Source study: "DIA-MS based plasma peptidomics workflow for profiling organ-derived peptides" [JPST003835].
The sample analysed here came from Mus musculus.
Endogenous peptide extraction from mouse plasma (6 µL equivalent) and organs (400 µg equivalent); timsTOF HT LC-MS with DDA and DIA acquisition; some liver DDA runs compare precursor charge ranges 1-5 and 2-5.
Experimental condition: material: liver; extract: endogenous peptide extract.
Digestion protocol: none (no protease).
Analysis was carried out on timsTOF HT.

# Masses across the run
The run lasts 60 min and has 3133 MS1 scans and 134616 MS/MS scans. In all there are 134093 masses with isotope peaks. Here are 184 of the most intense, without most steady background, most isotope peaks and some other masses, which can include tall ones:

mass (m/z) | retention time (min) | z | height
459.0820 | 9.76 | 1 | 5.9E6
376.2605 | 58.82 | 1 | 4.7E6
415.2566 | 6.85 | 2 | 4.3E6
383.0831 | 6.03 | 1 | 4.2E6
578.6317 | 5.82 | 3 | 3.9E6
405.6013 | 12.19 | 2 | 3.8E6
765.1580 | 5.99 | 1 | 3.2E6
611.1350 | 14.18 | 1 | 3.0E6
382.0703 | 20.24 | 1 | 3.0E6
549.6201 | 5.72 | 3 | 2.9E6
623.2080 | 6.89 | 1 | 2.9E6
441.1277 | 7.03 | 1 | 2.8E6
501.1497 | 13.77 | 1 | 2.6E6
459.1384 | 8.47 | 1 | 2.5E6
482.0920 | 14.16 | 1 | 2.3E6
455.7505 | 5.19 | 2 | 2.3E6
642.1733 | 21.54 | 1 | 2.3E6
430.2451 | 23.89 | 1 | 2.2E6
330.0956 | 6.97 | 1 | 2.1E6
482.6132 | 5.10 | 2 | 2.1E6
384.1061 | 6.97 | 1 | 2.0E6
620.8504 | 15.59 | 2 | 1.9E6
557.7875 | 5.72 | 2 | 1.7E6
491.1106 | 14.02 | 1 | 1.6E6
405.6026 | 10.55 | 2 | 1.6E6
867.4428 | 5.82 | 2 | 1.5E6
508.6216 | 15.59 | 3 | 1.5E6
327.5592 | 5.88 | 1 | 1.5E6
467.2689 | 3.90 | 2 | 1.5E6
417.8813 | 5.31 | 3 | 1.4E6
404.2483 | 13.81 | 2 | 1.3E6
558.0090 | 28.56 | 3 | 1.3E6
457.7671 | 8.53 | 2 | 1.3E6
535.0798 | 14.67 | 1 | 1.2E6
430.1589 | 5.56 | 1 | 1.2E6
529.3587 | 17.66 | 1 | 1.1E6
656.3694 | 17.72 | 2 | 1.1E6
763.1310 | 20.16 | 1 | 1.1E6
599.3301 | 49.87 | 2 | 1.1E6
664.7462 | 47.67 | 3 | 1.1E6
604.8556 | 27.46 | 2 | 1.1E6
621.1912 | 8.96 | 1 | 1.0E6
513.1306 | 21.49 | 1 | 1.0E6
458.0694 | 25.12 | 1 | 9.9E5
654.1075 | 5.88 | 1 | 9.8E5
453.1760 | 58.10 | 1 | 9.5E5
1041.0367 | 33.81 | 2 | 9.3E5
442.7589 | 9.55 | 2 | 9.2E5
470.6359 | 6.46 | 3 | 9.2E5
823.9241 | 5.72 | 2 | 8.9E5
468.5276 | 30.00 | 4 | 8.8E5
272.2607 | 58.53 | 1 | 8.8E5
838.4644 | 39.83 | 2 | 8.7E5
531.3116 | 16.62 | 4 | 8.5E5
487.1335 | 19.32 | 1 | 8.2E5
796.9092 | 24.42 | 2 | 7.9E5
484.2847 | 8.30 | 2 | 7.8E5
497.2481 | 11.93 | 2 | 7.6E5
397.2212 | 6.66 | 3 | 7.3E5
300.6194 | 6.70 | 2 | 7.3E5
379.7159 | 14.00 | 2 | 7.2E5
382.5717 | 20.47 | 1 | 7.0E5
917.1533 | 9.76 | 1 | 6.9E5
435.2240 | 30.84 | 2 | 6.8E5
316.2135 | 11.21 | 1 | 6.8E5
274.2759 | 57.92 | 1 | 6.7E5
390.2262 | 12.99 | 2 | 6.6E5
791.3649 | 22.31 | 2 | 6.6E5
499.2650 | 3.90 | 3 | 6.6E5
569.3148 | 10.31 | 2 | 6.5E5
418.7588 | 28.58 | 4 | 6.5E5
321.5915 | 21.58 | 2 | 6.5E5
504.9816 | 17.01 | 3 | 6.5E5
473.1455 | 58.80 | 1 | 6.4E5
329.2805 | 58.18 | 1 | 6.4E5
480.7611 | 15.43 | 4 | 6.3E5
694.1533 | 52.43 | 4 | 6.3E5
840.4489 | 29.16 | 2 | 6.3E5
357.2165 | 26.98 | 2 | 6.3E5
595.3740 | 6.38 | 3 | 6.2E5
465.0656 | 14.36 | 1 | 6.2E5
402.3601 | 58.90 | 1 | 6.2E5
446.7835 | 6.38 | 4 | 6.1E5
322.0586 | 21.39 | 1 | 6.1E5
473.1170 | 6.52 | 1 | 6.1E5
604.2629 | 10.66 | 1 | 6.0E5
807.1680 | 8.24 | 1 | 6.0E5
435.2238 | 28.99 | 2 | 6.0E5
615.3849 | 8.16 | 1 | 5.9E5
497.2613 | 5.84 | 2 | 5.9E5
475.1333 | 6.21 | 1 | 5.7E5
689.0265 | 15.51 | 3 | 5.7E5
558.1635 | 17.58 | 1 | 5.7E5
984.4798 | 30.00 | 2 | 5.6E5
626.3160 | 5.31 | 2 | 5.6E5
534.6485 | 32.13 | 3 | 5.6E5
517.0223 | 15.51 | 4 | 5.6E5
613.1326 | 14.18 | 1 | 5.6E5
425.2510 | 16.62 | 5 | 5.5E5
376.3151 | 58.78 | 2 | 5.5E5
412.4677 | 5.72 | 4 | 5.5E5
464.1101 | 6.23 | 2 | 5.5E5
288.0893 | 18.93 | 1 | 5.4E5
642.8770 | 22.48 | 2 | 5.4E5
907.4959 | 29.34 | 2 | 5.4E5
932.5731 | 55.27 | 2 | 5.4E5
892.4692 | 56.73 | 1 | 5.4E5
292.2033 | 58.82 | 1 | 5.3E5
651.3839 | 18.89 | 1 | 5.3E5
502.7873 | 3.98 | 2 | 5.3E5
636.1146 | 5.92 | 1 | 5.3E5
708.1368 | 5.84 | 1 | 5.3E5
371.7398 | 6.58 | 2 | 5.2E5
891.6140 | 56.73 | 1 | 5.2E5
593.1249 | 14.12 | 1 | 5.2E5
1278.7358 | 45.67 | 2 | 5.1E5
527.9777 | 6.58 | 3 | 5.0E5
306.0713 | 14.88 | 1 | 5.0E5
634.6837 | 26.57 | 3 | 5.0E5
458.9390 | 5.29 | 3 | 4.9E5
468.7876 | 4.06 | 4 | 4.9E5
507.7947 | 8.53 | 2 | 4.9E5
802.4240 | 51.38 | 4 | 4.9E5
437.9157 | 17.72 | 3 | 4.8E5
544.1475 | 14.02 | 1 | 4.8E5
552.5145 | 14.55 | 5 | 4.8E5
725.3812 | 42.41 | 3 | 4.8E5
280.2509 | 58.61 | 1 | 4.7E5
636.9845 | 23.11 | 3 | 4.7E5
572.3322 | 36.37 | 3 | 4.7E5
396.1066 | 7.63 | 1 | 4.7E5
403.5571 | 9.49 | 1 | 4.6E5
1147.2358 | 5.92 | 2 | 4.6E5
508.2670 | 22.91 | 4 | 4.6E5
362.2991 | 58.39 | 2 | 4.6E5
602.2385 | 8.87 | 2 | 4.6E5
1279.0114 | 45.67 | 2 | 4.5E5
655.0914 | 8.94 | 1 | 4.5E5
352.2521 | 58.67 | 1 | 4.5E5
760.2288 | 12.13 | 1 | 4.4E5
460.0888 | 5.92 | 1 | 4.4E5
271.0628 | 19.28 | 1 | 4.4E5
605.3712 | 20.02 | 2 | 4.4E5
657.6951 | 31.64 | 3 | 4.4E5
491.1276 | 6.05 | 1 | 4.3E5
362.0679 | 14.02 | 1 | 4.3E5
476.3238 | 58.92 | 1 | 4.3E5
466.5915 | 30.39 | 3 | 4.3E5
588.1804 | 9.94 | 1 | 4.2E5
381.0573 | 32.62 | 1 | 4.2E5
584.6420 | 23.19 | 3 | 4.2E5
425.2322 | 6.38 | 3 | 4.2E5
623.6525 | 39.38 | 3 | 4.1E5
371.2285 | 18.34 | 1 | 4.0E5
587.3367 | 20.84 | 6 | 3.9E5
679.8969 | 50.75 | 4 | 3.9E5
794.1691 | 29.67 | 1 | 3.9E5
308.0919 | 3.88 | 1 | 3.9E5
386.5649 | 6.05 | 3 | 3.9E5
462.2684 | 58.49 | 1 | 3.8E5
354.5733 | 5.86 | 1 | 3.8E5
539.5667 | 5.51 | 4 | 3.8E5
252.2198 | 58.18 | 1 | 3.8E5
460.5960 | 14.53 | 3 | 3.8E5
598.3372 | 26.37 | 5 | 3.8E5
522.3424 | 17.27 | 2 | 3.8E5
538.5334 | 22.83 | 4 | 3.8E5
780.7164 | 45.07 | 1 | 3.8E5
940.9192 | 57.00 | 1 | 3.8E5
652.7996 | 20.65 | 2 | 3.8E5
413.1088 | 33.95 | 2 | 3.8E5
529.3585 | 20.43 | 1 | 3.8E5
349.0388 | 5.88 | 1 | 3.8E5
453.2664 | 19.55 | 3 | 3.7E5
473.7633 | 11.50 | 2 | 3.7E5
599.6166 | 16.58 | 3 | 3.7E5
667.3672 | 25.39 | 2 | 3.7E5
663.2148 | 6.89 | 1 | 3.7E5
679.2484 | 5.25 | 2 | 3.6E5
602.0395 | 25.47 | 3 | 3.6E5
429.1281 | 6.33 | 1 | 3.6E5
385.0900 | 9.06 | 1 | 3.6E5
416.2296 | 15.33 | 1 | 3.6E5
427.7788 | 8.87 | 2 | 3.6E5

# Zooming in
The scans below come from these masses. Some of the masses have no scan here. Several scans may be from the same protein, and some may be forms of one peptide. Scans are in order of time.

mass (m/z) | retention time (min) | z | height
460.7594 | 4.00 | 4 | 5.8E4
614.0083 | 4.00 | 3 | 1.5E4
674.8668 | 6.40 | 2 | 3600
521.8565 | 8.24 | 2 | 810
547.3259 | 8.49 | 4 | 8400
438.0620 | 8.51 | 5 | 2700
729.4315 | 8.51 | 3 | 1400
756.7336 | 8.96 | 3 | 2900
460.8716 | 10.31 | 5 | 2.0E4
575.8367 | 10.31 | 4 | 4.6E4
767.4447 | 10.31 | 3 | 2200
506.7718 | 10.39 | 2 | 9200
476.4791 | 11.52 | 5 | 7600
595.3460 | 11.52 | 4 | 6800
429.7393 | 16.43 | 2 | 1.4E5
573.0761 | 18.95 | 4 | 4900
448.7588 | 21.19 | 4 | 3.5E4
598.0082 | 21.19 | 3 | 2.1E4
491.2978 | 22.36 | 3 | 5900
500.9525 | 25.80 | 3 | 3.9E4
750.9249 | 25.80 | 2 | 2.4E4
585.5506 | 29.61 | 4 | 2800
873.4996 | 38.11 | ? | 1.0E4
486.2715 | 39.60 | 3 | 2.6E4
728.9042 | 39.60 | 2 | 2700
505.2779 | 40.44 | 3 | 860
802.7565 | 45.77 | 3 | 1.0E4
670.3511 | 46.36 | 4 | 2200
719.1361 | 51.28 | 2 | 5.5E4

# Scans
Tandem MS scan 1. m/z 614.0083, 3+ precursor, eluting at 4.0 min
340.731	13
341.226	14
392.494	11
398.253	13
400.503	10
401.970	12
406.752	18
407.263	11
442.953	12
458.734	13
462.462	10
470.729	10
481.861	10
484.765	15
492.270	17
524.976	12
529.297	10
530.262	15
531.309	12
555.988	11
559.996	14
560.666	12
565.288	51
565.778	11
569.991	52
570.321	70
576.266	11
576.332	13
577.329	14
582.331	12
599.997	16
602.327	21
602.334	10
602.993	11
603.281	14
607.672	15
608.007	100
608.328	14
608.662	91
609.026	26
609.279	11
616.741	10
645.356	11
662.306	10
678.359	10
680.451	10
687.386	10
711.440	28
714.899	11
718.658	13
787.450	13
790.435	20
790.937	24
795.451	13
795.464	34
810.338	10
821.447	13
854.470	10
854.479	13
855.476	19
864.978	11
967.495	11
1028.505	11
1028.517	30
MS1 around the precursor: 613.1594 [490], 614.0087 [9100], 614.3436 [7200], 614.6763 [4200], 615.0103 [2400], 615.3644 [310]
Fragment matches: 711.440: y6+, 406.752: y7++, 795.464: y13++, 1028.517: b8+, 565.288: b9++, 790.435: b13++, 854.479: b14++, 608.007: precursor-H2O+++, 608.328: precursor-NH3+++, 790.937: b13++ isotope
Candidates: {"YSSKRKYDTPKPKKN": 0.90}
Protein: Translocon-associated protein subunit beta (Ssr2, Q9CPW5)

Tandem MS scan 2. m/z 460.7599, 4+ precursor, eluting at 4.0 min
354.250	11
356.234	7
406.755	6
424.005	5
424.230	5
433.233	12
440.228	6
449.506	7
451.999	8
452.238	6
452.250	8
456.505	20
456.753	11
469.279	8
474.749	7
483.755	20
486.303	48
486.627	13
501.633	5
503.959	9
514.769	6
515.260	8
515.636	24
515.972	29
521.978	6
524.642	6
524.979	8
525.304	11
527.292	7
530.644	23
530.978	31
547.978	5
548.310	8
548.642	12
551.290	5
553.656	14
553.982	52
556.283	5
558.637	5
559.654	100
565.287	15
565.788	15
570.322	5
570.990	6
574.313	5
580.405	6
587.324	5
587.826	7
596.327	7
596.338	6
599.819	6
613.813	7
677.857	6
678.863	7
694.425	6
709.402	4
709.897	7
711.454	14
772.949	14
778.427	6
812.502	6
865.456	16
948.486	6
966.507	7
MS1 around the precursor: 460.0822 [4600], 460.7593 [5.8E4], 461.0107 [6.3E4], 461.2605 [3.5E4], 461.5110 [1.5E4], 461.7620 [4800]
Same neutral mass as scan 1, in a different charge state and at about the same time. The peaks in common include scan 1's b9++, y6+ and y7++.
Fragment matches: 486.303: y4+, 711.454: y6+, 356.234: y6++, 812.502: y7+, 406.755: y7++, 501.633: y12+++, 530.644: y13+++, 559.654: y14+++, 565.287: b9++, 613.813: b10++, 677.857: b11++, 527.292: b13+++, 469.279: y4-NH3+, 694.425: y6-NH3+, 556.283: b9-H2O++, 456.505: precursor-NH3++++, 354.250: int. KPK, 456.753: precursor-NH3++++ isotope, 530.978: y13+++ isotope, 565.788: b9++ isotope
Candidates: {"YSSKRKYDTPKPKKN": 0.98}
Protein: Translocon-associated protein subunit beta (Ssr2, Q9CPW5)

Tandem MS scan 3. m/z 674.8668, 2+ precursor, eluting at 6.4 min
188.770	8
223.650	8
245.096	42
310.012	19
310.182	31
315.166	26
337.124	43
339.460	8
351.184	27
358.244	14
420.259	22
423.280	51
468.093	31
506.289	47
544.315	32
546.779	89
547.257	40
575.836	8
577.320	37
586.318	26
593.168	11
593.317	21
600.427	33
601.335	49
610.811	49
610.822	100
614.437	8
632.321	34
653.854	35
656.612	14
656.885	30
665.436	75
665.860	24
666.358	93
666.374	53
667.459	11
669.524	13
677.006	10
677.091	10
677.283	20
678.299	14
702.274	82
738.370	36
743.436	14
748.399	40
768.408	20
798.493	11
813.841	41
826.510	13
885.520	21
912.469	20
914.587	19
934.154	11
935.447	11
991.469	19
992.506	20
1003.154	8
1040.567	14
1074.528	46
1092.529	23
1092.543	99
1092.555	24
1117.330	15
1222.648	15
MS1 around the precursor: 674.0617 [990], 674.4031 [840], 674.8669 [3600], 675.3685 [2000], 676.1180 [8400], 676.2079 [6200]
Fragment matches: 310.182: y2+, 991.469: y8+, 1092.529: y9+, 546.779: y9++, 610.822: y10++, 358.244: b3+, 544.315: b5+, 601.335: b6+, 748.399: b7+, 420.259: y3-H2O+, 1074.528: y9-H2O+, 665.860: precursor-H2O++, 666.358: precursor-NH3++
Candidates: {"KKTGEGFYKYK": 0.99}
Protein: Hydroxyacyl-coenzyme A dehydrogenase, mitochondrial (Hadh, Q61425)

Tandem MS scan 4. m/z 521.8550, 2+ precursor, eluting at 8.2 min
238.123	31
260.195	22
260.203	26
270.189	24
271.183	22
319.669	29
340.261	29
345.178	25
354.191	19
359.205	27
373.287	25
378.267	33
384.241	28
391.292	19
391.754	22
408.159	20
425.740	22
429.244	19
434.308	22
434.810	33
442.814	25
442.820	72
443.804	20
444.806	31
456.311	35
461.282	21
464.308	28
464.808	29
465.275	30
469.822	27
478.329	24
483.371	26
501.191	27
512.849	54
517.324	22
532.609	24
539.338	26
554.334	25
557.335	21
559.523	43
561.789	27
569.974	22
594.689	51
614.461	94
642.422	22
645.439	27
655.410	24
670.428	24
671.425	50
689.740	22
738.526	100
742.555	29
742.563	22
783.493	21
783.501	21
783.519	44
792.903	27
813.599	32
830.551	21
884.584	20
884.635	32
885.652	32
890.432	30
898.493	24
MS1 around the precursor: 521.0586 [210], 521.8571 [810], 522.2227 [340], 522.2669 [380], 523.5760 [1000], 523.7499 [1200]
Fragment matches: 260.195: y2+, 373.287: y3+, 614.461: y5+, 742.555: y6+, 813.599: y7+, 884.635: y8+, 442.820: y8++, 478.329: y9++, 429.244: b5+, 557.335: b6+, 670.428: b7+, 783.501: b8+, 434.308: y8-NH3++, 469.822: y9-NH3++, 539.338: b6-H2O+, 512.849: precursor-H2O++, 340.261: int. ILI
Candidates: {"SAAAKKILIK": 0.99}
Protein: Hydroxyacyl-coenzyme A dehydrogenase, mitochondrial (Hadh, Q61425)

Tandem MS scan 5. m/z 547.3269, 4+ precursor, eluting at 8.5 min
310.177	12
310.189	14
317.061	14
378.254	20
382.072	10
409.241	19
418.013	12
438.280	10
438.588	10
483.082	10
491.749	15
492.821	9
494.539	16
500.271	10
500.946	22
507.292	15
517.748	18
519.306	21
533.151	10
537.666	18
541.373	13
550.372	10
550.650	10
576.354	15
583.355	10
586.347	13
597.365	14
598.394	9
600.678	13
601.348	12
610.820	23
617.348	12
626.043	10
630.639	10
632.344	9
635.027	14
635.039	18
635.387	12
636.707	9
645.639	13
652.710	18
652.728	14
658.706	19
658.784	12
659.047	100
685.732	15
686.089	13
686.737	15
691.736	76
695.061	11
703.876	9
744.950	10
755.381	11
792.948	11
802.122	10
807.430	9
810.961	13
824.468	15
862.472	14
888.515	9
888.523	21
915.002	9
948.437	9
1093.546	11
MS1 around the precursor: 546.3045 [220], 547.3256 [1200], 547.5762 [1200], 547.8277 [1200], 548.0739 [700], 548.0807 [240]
Fragment matches: 310.177: y2+, 610.820: y10++, 635.027: y16+++, 658.706: y17+++, 691.736: y18+++, 598.394: b11++
Candidates: {"LVAQKKLGKKTGEGFYKYK": 0.90}
Protein: Hydroxyacyl-coenzyme A dehydrogenase, mitochondrial (Hadh, Q61425)

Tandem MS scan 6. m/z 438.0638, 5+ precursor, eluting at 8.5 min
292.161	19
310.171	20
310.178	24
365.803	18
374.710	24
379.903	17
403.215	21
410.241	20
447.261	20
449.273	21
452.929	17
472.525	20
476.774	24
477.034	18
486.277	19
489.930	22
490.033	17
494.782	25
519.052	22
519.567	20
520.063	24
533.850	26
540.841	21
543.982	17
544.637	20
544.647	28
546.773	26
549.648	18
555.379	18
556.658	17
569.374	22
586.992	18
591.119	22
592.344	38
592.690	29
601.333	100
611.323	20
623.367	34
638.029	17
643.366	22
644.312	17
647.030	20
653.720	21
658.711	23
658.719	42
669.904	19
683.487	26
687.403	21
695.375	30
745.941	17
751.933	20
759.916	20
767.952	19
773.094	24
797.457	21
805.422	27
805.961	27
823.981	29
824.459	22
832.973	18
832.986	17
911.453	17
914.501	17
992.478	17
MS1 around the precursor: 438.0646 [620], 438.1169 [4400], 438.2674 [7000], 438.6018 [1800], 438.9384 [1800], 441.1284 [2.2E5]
Fragment matches: 310.178: y2+, 601.333: y4+, 374.710: y5++, 805.422: y6+, 403.215: y6++, 546.773: y9++, 759.916: y13++, 823.981: y14++, 549.648: y14+++, 592.344: y15+++, 658.711: y17+++
Candidates: {"LVAQKKLGKKTGEGFYKYK": 0.99}
Protein: Hydroxyacyl-coenzyme A dehydrogenase, mitochondrial (Hadh, Q61425)

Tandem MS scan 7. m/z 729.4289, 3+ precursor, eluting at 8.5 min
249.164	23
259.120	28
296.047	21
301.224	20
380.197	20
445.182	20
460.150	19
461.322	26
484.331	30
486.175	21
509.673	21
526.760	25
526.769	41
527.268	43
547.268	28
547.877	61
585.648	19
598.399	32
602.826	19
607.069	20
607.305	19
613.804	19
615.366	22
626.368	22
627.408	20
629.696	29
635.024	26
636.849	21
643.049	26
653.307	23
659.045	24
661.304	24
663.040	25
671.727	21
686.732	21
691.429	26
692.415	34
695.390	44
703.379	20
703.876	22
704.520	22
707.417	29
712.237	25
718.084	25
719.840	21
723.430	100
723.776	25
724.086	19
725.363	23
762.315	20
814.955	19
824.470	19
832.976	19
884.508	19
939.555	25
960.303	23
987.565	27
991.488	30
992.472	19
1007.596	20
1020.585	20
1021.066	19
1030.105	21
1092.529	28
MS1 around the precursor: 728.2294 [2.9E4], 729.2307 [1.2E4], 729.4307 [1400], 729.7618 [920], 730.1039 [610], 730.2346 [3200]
Fragment matches: 991.488: y8+, 1092.529: y9+, 703.379: y12++, 987.565: y17++, 547.877: b10++, 598.399: b11++, 691.429: b13++, 1020.585: b18++, 814.955: y14-H2O++, 723.430: precursor-H2O+++, 703.876: y12++ isotope
Candidates: {"LVAQKKLGKKTGEGFYKYK": 0.90}
Protein: Hydroxyacyl-coenzyme A dehydrogenase, mitochondrial (Hadh, Q61425)

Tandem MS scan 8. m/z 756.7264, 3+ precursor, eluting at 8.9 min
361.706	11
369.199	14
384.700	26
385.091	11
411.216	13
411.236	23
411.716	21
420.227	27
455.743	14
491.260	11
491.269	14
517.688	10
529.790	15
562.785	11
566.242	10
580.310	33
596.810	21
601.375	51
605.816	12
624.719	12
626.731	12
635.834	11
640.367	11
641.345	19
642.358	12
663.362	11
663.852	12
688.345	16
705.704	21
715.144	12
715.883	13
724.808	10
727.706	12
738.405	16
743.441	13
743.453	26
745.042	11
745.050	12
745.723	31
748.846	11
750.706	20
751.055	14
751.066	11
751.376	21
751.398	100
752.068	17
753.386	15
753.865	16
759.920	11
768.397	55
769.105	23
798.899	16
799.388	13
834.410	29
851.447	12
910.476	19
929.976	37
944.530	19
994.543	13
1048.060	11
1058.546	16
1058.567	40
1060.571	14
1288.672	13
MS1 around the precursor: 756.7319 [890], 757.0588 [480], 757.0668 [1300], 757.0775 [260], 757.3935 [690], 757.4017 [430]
Fragment matches: 601.375: y5+, 743.453: y7+, 944.530: y9+, 1058.567: y10+, 529.790: y10++, 580.310: y11++, 411.236: b5+, 768.397: b9+, 384.700: b9++, 420.227: b10++, 910.476: b11+, 455.743: b11++, 491.260: b12++, 605.816: b14++, 798.899: b18++, 834.410: b19++, 635.834: y12-NH3++, 751.376: b9-NH3+, 411.216: b10-H2O++, 411.716: b10-NH3++, 596.810: b14-H2O++, 751.055: precursor-NH3+++
Candidates: {"GPGAKSAAQAAAQTNSNAAGKQLR": 0.90}
Protein: SERPINE1 mRNA-binding protein 1 (Serbp1, Q9CY58)

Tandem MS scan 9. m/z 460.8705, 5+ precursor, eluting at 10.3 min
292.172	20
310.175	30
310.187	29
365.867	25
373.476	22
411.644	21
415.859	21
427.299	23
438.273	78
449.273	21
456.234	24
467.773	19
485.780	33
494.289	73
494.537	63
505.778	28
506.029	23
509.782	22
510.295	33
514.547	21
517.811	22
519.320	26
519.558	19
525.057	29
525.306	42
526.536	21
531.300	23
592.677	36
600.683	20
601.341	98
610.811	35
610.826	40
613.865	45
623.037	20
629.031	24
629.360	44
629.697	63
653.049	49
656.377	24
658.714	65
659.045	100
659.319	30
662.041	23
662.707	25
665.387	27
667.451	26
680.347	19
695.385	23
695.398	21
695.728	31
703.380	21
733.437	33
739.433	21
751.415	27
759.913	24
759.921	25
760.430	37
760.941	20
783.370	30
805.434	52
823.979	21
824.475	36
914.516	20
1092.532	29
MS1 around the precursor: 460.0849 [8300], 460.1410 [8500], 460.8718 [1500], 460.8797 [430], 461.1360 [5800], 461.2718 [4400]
Against scan 6, the neutral mass is about 114.03 Da heavier. Recurring here: that scan's y2+, y4+, y6+, y13++, y14++ and y17+++.
Fragment matches: 310.175: y2+, 438.273: y3+, 601.341: y4+, 805.434: y6+, 1092.532: y9+, 610.826: y10++, 703.380: y12++, 759.921: y13++, 823.979: y14++, 658.714: y17+++, 751.415: y13-NH3++, 739.433: b14-H2O++, 659.045: y17+++ isotope, 760.430: y13++ isotope, 824.475: y14++ isotope
Candidates: {"NLVAQKKLGKKTGEGFYKYK": 0.99}
Protein: Hydroxyacyl-coenzyme A dehydrogenase, mitochondrial (Hadh, Q61425)

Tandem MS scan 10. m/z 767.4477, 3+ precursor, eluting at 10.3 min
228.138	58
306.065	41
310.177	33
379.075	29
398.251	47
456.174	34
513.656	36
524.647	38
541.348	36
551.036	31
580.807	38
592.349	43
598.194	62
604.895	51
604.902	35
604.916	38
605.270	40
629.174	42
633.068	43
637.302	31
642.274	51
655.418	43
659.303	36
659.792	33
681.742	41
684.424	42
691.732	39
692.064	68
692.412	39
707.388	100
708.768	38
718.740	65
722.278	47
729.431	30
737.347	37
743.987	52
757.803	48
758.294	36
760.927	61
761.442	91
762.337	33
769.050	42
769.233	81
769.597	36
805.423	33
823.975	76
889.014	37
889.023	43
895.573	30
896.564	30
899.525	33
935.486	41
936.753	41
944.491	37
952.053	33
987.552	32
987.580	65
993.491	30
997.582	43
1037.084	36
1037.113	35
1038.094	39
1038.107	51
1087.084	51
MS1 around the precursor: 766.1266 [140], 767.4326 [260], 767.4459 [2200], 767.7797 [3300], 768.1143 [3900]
The same neutral mass as scan 9, at another charge and at about the same time. Recurring here: that scan's y2+, y6+ and y14++.
Fragment matches: 310.177: y2+, 805.423: y6+, 823.975: y14++, 952.053: y16++, 987.552: y17++, 1037.084: y18++, 691.732: y18+++, 729.431: y19+++, 228.138: b2+, 895.573: b8+, 604.895: b11++, 655.418: b12++, 761.442: precursor-H2O+++, 692.064: y18+++ isotope
Candidates: {"NLVAQKKLGKKTGEGFYKYK": 0.90}
Protein: Hydroxyacyl-coenzyme A dehydrogenase, mitochondrial (Hadh, Q61425)

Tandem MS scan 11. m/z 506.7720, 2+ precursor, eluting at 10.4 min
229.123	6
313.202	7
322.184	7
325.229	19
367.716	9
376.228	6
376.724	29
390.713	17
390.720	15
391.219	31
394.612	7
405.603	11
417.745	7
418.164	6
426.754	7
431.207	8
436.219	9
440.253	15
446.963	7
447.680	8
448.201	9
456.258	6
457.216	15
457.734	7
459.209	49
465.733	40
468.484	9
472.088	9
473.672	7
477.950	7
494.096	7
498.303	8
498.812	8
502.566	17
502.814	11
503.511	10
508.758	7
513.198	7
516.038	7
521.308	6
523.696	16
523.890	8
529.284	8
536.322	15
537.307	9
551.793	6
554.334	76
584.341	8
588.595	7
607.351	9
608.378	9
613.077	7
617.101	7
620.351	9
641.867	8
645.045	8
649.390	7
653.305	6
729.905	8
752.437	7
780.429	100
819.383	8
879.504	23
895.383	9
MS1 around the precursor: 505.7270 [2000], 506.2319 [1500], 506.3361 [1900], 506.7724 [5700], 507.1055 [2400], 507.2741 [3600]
Fragment matches: 459.209: y4+, 325.229: b3+, 554.334: b5+, 780.429: b7+, 390.713: b7++, 879.504: b8+, 440.253: b8++, 536.322: b5-H2O+, 537.307: b5-NH3+, 752.437: a7+
Candidates: {"PKVTQPEVD": 0.99}
Protein: Carboxylesterase 3A (Ces3a, Q63880)

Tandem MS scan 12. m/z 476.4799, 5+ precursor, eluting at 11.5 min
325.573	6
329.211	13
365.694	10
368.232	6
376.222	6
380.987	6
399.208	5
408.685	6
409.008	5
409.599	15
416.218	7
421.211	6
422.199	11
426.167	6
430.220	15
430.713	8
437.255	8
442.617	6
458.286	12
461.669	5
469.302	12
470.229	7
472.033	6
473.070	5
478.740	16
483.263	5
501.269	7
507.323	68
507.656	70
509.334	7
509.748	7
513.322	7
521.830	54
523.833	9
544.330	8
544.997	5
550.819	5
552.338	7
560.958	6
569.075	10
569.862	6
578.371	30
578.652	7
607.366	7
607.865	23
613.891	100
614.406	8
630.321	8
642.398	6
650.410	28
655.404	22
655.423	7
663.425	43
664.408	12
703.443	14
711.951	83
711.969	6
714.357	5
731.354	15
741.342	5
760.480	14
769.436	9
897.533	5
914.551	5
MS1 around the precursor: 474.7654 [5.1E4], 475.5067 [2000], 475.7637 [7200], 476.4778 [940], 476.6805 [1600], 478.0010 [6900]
Fragment matches: 329.211: y6++, 914.551: y8+, 521.830: y9++, 578.371: y10++, 613.891: y11++, 409.599: y11+++, 663.425: y12++, 442.617: y12+++, 711.951: y13++, 760.480: y14++, 507.323: y14+++, 501.269: b4+, 630.321: b5+, 731.354: b6+, 430.220: b7++, 478.740: b8++, 469.302: y4-H2O+, 769.436: y7-NH3+, 897.533: y8-NH3+, 513.322: y9-NH3++, 569.862: y10-NH3++, 703.443: y13-NH3++, 483.263: b4-H2O+, 421.211: b7-H2O++, 470.229: b8-NH3++, 473.070: precursor-NH3^5, 507.656: y14+++ isotope
Candidates: {"DKKEETQPPVALKKEGIRRVG": 0.99}
Protein: SERPINE1 mRNA-binding protein 1 (Serbp1, Q9CY58)

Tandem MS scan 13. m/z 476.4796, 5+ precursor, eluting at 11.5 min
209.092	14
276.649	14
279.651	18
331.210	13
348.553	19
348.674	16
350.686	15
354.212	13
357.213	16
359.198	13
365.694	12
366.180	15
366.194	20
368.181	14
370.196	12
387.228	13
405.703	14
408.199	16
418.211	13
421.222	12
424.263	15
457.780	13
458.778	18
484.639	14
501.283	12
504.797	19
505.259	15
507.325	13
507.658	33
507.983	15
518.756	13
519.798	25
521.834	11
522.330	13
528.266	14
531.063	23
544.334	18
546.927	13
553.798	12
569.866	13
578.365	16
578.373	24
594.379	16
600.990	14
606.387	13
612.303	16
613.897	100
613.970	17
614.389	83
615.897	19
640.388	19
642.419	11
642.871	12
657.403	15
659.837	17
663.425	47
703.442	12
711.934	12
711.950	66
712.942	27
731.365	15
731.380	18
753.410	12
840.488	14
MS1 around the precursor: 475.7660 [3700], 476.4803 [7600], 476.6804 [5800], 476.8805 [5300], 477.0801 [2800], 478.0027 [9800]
Same precursor as scan 12 and at about the same time. Recurring here: that scan's b6+, y9++, y10++, y11++, y12++, y13++ and y14+++.
Fragment matches: 331.210: y3+, 657.403: y6+, 457.780: y8++, 521.834: y9++, 578.373: y10++, 613.897: y11++, 663.425: y12++, 711.950: y13++, 507.325: y14+++, 731.365: b6+, 366.180: b6++, 640.388: y6-NH3+, 569.866: y10-NH3++, 703.442: y13-NH3++, 354.212: b3-H2O+, 612.303: b5-H2O+, 518.756: b9-NH3++
Candidates: {"DKKEETQPPVALKKEGIRRVG": 0.99}
Protein: SERPINE1 mRNA-binding protein 1 (Serbp1, Q9CY58)

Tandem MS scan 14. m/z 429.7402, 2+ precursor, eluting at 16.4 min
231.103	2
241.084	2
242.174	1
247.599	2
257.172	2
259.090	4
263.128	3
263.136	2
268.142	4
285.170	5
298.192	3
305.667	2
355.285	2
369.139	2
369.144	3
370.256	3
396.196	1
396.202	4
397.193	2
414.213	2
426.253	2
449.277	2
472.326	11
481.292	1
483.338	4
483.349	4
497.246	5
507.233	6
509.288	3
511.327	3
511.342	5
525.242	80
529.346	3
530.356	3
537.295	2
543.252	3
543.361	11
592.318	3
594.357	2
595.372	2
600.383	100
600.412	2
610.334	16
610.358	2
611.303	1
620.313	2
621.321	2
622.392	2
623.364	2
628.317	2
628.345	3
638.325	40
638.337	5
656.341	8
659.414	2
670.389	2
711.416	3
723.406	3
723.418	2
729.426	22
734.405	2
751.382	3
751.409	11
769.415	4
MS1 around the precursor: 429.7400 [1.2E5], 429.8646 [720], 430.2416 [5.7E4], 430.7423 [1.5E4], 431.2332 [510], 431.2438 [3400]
Fragment matches: 472.326: y4+, 543.361: y5+, 600.383: y6+, 729.426: y7+, 259.090: b2+, 543.252: b5+, 656.341: b6+, 769.415: b7+, 711.416: y7-H2O+, 241.084: b2-H2O+, 369.139: b4-H2O+, 525.242: b5-H2O+, 263.128: b5-H2O++, 638.325: b6-H2O+, 751.409: b7-H2O+, 628.345: a6+, 414.213: int. EGAR
Candidates: {"EEGARLLA": 0.99}
Protein: Translocon-associated protein subunit beta (Ssr2, Q9CPW5)

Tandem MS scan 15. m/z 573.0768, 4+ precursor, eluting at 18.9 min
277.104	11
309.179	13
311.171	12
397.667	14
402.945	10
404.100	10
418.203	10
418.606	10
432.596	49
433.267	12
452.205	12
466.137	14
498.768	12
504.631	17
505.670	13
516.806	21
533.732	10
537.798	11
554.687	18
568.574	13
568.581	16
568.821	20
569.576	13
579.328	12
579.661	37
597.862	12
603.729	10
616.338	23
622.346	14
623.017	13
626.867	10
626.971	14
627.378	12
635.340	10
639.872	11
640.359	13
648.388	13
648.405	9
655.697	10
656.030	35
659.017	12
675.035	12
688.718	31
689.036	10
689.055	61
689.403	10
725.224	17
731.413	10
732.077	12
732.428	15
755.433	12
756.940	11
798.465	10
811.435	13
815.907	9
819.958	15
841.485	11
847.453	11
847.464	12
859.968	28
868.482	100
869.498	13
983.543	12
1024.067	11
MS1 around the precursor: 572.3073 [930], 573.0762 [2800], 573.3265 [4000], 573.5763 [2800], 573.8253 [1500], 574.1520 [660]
Fragment matches: 597.862: y11++, 648.388: y12++, 432.596: y12+++, 755.433: y14++, 819.958: y15++, 868.482: y16++, 579.328: y16+++, 655.697: y18+++, 688.718: y19+++, 731.413: y20+++, 639.872: y12-NH3++, 811.435: y15-NH3++, 859.968: y16-NH3++, 1024.067: y19-NH3++, 568.574: precursor-H2O++++, 568.821: precursor-NH3++++, 689.055: y19+++ isotope
Candidates: {"PKVTQPEVDTPLGRVRGRQVG": 0.90}
Protein: Carboxylesterase 3A (Ces3a, Q63880)

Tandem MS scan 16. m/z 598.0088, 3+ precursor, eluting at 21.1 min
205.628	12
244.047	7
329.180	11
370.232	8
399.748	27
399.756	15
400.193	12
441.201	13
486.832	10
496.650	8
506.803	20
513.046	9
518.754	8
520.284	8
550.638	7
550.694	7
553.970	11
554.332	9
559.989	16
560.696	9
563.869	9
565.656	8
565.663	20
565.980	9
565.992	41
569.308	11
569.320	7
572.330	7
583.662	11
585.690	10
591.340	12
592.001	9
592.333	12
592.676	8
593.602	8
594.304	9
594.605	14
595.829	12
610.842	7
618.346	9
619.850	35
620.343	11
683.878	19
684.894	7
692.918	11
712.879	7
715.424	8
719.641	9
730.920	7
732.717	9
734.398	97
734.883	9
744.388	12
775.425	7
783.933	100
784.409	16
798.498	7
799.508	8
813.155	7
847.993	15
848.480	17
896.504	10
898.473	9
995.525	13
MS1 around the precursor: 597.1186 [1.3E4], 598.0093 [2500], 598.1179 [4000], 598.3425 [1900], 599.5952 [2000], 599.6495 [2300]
Against scan 15, this peptide measures about 497.27 Da lighter. Shifted by that mass, divided by the ion's charge: scan 15's y12++ to 399.748 (y7++ here), y14++ to 506.803 (y9++ here), y16++ to 619.850 (y11++ here), y20+++ to 565.656 (y15+++ here).
Fragment matches: 798.498: y7+, 399.748: y7++, 506.803: y9++, 619.850: y11++, 683.878: y12++, 734.398: y13++, 783.933: y14++, 847.993: y15++, 565.656: y15+++, 554.332: b5+, 896.504: y8-NH3+, 610.842: y11-H2O++, 775.425: y14-NH3++, 592.001: precursor-H2O+++, 592.333: precursor-NH3+++, 441.201: int. PEVD
Candidates: {"PKVTQPEVDTPLGRVR": 0.90}
Protein: Carboxylesterase 3A (Ces3a, Q63880)

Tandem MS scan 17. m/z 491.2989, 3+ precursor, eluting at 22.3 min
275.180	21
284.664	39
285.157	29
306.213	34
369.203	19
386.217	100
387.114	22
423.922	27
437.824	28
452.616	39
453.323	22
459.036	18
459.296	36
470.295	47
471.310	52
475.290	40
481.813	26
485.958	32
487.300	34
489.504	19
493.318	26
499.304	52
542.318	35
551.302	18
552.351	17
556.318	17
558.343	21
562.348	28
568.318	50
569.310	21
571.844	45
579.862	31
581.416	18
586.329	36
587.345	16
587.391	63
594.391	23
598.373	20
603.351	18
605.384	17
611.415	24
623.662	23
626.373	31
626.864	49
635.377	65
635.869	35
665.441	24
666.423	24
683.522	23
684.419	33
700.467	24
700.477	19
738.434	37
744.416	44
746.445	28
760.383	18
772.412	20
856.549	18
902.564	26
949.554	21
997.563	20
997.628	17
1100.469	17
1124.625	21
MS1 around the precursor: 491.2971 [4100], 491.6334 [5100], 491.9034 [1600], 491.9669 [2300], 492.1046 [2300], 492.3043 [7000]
Fragment matches: 459.296: y4+, 587.391: y5+, 700.467: y6+, 487.300: y8++, 386.217: b3+, 499.304: b4+, 586.329: b5+, 772.412: b6+, 635.377: b10++, 568.318: b5-H2O+, 569.310: b5-NH3+, 284.664: b5-H2O++, 285.157: b5-NH3++, 562.348: b9-H2O++, 626.373: b10-H2O++, 626.864: b10-NH3++, 744.416: a6+
Candidates: {"RTQLSWLKKQLA": 0.99}
Protein: Tartrate-resistant acid phosphatase type 5 (Acp5, Q05117)

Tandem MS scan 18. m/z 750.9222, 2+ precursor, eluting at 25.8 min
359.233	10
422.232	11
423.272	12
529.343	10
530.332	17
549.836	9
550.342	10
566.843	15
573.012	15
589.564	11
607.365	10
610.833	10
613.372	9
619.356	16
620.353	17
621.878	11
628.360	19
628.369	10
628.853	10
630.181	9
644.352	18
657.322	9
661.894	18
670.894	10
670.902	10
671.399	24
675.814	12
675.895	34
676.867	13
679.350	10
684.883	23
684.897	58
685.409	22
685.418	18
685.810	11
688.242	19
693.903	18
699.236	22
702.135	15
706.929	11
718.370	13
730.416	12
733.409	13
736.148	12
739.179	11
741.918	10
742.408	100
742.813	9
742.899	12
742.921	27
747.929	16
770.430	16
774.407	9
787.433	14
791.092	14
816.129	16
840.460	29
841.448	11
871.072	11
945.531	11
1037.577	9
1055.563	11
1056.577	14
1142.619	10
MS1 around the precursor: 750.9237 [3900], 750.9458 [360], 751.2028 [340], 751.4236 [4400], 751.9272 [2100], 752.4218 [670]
Fragment matches: 359.233: y3+, 621.878: y12++, 840.460: b8+, 1055.563: b10+, 1142.619: b11+, 628.360: b12++, 684.897: b13++, 644.352: y6-NH3+, 613.372: y12-NH3++, 1037.577: b10-H2O+, 619.356: b12-H2O++, 675.895: b13-H2O++, 741.918: precursor-H2O++, 742.408: precursor-NH3++
Candidates: {"EEGARLLASKSLLN": 0.90}
Protein: Translocon-associated protein subunit beta (Ssr2, Q9CPW5)

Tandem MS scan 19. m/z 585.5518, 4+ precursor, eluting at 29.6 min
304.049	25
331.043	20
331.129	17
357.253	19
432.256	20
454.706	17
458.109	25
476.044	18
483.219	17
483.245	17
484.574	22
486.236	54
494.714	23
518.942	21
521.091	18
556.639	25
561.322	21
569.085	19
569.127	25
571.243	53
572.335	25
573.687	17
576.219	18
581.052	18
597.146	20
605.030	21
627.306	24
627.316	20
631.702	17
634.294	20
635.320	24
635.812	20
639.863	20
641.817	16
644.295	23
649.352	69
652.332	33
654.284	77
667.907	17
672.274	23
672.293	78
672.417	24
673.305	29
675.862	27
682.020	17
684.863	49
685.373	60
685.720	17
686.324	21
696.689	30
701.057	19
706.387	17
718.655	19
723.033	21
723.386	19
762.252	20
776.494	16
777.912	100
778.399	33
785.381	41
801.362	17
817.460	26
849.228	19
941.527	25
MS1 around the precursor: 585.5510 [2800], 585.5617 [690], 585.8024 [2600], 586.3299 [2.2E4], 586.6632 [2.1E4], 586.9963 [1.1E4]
Fragment matches: 357.253: y3+, 572.335: y5+, 649.352: y11++, 684.863: y12++, 777.912: y13++, 518.942: y13+++, 556.639: y14+++, 652.332: y17+++, 571.243: b5+, 672.293: b6+, 785.381: b7+, 486.236: b8++, 675.862: y12-H2O++, 654.284: b6-H2O+, 581.052: precursor-H2O++++
Candidates: {"[+42.0106]-ADRDATLWASHEKMLSQPLK": 0.90}
Protein: Serine hydroxymethyltransferase, cytosolic (Shmt1, P50431)

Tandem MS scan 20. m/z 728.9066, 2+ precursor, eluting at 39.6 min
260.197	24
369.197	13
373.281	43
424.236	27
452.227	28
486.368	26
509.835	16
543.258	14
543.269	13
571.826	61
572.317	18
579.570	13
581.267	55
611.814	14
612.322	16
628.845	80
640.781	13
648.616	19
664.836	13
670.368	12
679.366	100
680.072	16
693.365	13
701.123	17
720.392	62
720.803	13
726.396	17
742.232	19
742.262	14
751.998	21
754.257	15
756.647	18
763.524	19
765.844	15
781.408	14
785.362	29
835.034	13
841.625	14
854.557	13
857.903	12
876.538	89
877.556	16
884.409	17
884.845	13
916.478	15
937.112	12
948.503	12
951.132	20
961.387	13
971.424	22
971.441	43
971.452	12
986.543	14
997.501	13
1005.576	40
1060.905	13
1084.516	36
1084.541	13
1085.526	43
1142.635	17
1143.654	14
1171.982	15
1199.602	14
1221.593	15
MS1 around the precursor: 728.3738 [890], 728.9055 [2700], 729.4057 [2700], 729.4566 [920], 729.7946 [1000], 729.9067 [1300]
Fragment matches: 260.197: y2+, 373.281: y3+, 486.368: y4+, 876.538: y7+, 1005.576: y8+, 1142.635: y9+, 571.826: y9++, 628.845: y10++, 679.366: y11++, 452.227: b4+, 581.267: b5+, 785.362: b7+, 971.441: b8+, 1084.516: b9+, 670.368: y11-H2O++, 720.392: precursor-NH3++, 1085.526: b9+ isotope
Candidates: {"VTNHEFGWLLLK": 0.99}
Protein: Carboxylesterase 3A (Ces3a, Q63880) (or a close relative)

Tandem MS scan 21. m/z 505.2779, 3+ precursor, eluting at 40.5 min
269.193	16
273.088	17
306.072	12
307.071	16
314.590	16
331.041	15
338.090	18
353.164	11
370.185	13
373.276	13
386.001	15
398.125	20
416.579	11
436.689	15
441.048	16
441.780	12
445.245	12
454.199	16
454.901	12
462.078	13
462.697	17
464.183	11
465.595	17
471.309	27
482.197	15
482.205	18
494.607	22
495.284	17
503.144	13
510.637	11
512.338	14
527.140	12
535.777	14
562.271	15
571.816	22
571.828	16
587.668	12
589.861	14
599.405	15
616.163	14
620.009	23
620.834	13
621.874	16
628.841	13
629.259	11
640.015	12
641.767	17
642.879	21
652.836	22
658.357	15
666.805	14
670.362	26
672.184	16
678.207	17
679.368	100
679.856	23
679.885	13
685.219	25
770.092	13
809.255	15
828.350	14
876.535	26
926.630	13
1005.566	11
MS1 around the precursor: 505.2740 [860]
Against scan 20, this peptide measures about 57.01 Da heavier. The peaks in common include that scan's y3+, y7+, y8+, y9++, y10++ and y11++.
Fragment matches: 373.276: y3+, 876.535: y7+, 1005.566: y8+, 571.816: y9++, 628.841: y10++, 679.368: y11++, 670.362: y11-H2O++, 562.271: b10-H2O++, 482.197: int. TNHE
Candidates: {"GVTNHEFGWLLLK": 0.99}
Protein: Carboxylesterase 3A (Ces3a, Q63880) (or a close relative)

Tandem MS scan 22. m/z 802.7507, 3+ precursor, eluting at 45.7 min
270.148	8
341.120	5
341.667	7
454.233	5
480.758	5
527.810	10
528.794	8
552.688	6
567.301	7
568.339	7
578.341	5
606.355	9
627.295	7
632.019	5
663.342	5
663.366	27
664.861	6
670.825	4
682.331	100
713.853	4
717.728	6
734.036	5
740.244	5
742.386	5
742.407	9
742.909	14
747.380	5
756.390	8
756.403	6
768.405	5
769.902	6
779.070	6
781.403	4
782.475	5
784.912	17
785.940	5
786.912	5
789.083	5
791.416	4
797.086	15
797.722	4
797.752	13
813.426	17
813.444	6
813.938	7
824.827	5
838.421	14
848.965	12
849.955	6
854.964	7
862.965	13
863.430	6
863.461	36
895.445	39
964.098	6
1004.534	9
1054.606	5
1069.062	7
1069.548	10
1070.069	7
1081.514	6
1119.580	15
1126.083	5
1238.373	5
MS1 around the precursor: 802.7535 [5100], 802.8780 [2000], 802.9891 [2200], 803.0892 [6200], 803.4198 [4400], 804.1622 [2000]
Fragment matches: 682.331: y6+, 341.667: y6++, 781.403: y7+, 838.421: y8+, 895.445: y9+, 1081.514: y10+, 627.295: y12++, 1069.062: y20++, 1119.580: y21++, 779.070: y22+++, 270.148: b3+, 1054.606: b10+, 527.810: b10++, 663.366: b13++, 756.403: b14++, 784.912: b15++, 813.426: b16++, 862.965: b17++, 1126.083: b22++, 568.339: b11-H2O++, 797.086: precursor-NH3+++
Candidates: {"APTPTLRFVAVGDWGGVPNAPFH": 0.90}
Protein: Tartrate-resistant acid phosphatase type 5 (Acp5, Q05117)

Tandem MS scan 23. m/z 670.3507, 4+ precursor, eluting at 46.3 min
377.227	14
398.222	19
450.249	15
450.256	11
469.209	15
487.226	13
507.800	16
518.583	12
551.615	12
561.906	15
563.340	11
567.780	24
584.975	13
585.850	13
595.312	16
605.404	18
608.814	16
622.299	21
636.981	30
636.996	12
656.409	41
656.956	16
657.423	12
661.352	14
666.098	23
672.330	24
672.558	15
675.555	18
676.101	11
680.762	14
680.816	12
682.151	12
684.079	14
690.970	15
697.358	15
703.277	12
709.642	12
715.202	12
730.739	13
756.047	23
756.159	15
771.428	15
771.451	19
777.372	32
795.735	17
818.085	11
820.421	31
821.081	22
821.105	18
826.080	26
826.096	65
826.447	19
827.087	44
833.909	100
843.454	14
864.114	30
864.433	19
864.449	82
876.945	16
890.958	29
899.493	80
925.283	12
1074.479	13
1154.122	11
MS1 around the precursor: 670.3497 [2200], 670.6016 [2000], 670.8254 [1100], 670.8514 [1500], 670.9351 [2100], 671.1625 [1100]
Fragment matches: 656.409: y6+, 899.493: y8+, 450.249: y8++, 563.340: y10++, 777.372: b13++, 518.583: b13+++, 833.909: b14++, 636.981: b16+++, 756.047: b19+++, 826.096: b21+++, 697.358: b6-H2O+, 666.098: precursor-NH3++++, 487.226: int. ENSR
Candidates: {"NILDKMEHLSQEDLLENSRPLLA": 0.90}
Protein: Carboxylesterase 3A (Ces3a, Q63880)

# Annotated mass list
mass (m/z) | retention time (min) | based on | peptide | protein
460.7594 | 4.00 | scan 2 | YSSKRKYDTPKPKKN | Ssr2
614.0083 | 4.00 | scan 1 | YSSKRKYDTPKPKKN | Ssr2
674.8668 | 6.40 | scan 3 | KKTGEGFYKYK | Hadh
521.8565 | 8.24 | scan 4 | SAAAKKILIK | Hadh
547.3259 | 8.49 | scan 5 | LVAQKKLGKKTGEGFYKYK | Hadh
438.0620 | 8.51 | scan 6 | LVAQKKLGKKTGEGFYKYK | Hadh
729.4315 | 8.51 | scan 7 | LVAQKKLGKKTGEGFYKYK | Hadh
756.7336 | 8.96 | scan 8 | GPGAKSAAQAAAQTNSNAAGKQLR | Serbp1
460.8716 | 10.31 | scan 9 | NLVAQKKLGKKTGEGFYKYK | Hadh
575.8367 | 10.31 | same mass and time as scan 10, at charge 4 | NLVAQKKLGKKTGEGFYKYK | Hadh
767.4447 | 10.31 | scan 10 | NLVAQKKLGKKTGEGFYKYK | Hadh
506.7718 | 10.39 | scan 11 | PKVTQPEVD | Ces3a
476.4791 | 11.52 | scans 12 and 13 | DKKEETQPPVALKKEGIRRVG | Serbp1
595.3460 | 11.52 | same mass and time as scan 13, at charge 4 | DKKEETQPPVALKKEGIRRVG | Serbp1
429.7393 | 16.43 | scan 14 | EEGARLLA | Ssr2
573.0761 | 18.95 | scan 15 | PKVTQPEVDTPLGRVRGRQVG | Ces3a
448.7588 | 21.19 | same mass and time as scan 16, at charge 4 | PKVTQPEVDTPLGRVR | Ces3a
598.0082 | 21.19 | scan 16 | PKVTQPEVDTPLGRVR | Ces3a
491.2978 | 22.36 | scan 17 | RTQLSWLKKQLA | Acp5
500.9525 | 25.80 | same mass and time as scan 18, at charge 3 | EEGARLLASKSLLN | Ssr2
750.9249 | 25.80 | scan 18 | EEGARLLASKSLLN | Ssr2
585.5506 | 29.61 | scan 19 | [+42.0106]-ADRDATLWASHEKMLSQPLK | Shmt1
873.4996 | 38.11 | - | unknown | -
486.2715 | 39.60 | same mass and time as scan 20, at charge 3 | VTNHEFGWLLLK | Ces3a (or a close relative)
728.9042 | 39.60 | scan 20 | VTNHEFGWLLLK | Ces3a (or a close relative)
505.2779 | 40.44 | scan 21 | GVTNHEFGWLLLK | Ces3a (or a close relative)
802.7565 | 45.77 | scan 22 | APTPTLRFVAVGDWGGVPNAPFH | Acp5
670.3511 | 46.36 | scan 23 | NILDKMEHLSQEDLLENSRPLLA | Ces3a
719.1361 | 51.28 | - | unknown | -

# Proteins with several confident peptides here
- Scans 1, 2, 14 and 18: 3 peptides of Translocon-associated protein subunit beta (Ssr2, Q9CPW5). These scans cover residues 18-31 and 169-183 of its 183 residues.
- Scans 3, 4, 5, 6, 7, 9 and 10: 4 peptides of Hydroxyacyl-coenzyme A dehydrogenase, mitochondrial (Hadh, Q61425). These scans cover residues 19-28 and 295-314 of its 314 residues.
- Scans 8, 12 and 13: 2 peptides of SERPINE1 mRNA-binding protein 1 (Serbp1, Q9CY58). These scans cover residues 48-71 and 90-110 of its 407 residues.
- Scans 11, 15, 16, 20, 21 and 23: 6 peptides of Carboxylesterase 3A (Ces3a, Q63880). These scans cover residues 32-52, 342-354 and 357-379 of its 571 residues. 2 of the peptides could also come from a close relative.
- Scans 17 and 22: 2 peptides of Tartrate-resistant acid phosphatase type 5 (Acp5, Q05117). These scans cover residues 23-45 and 184-195 of its 327 residues.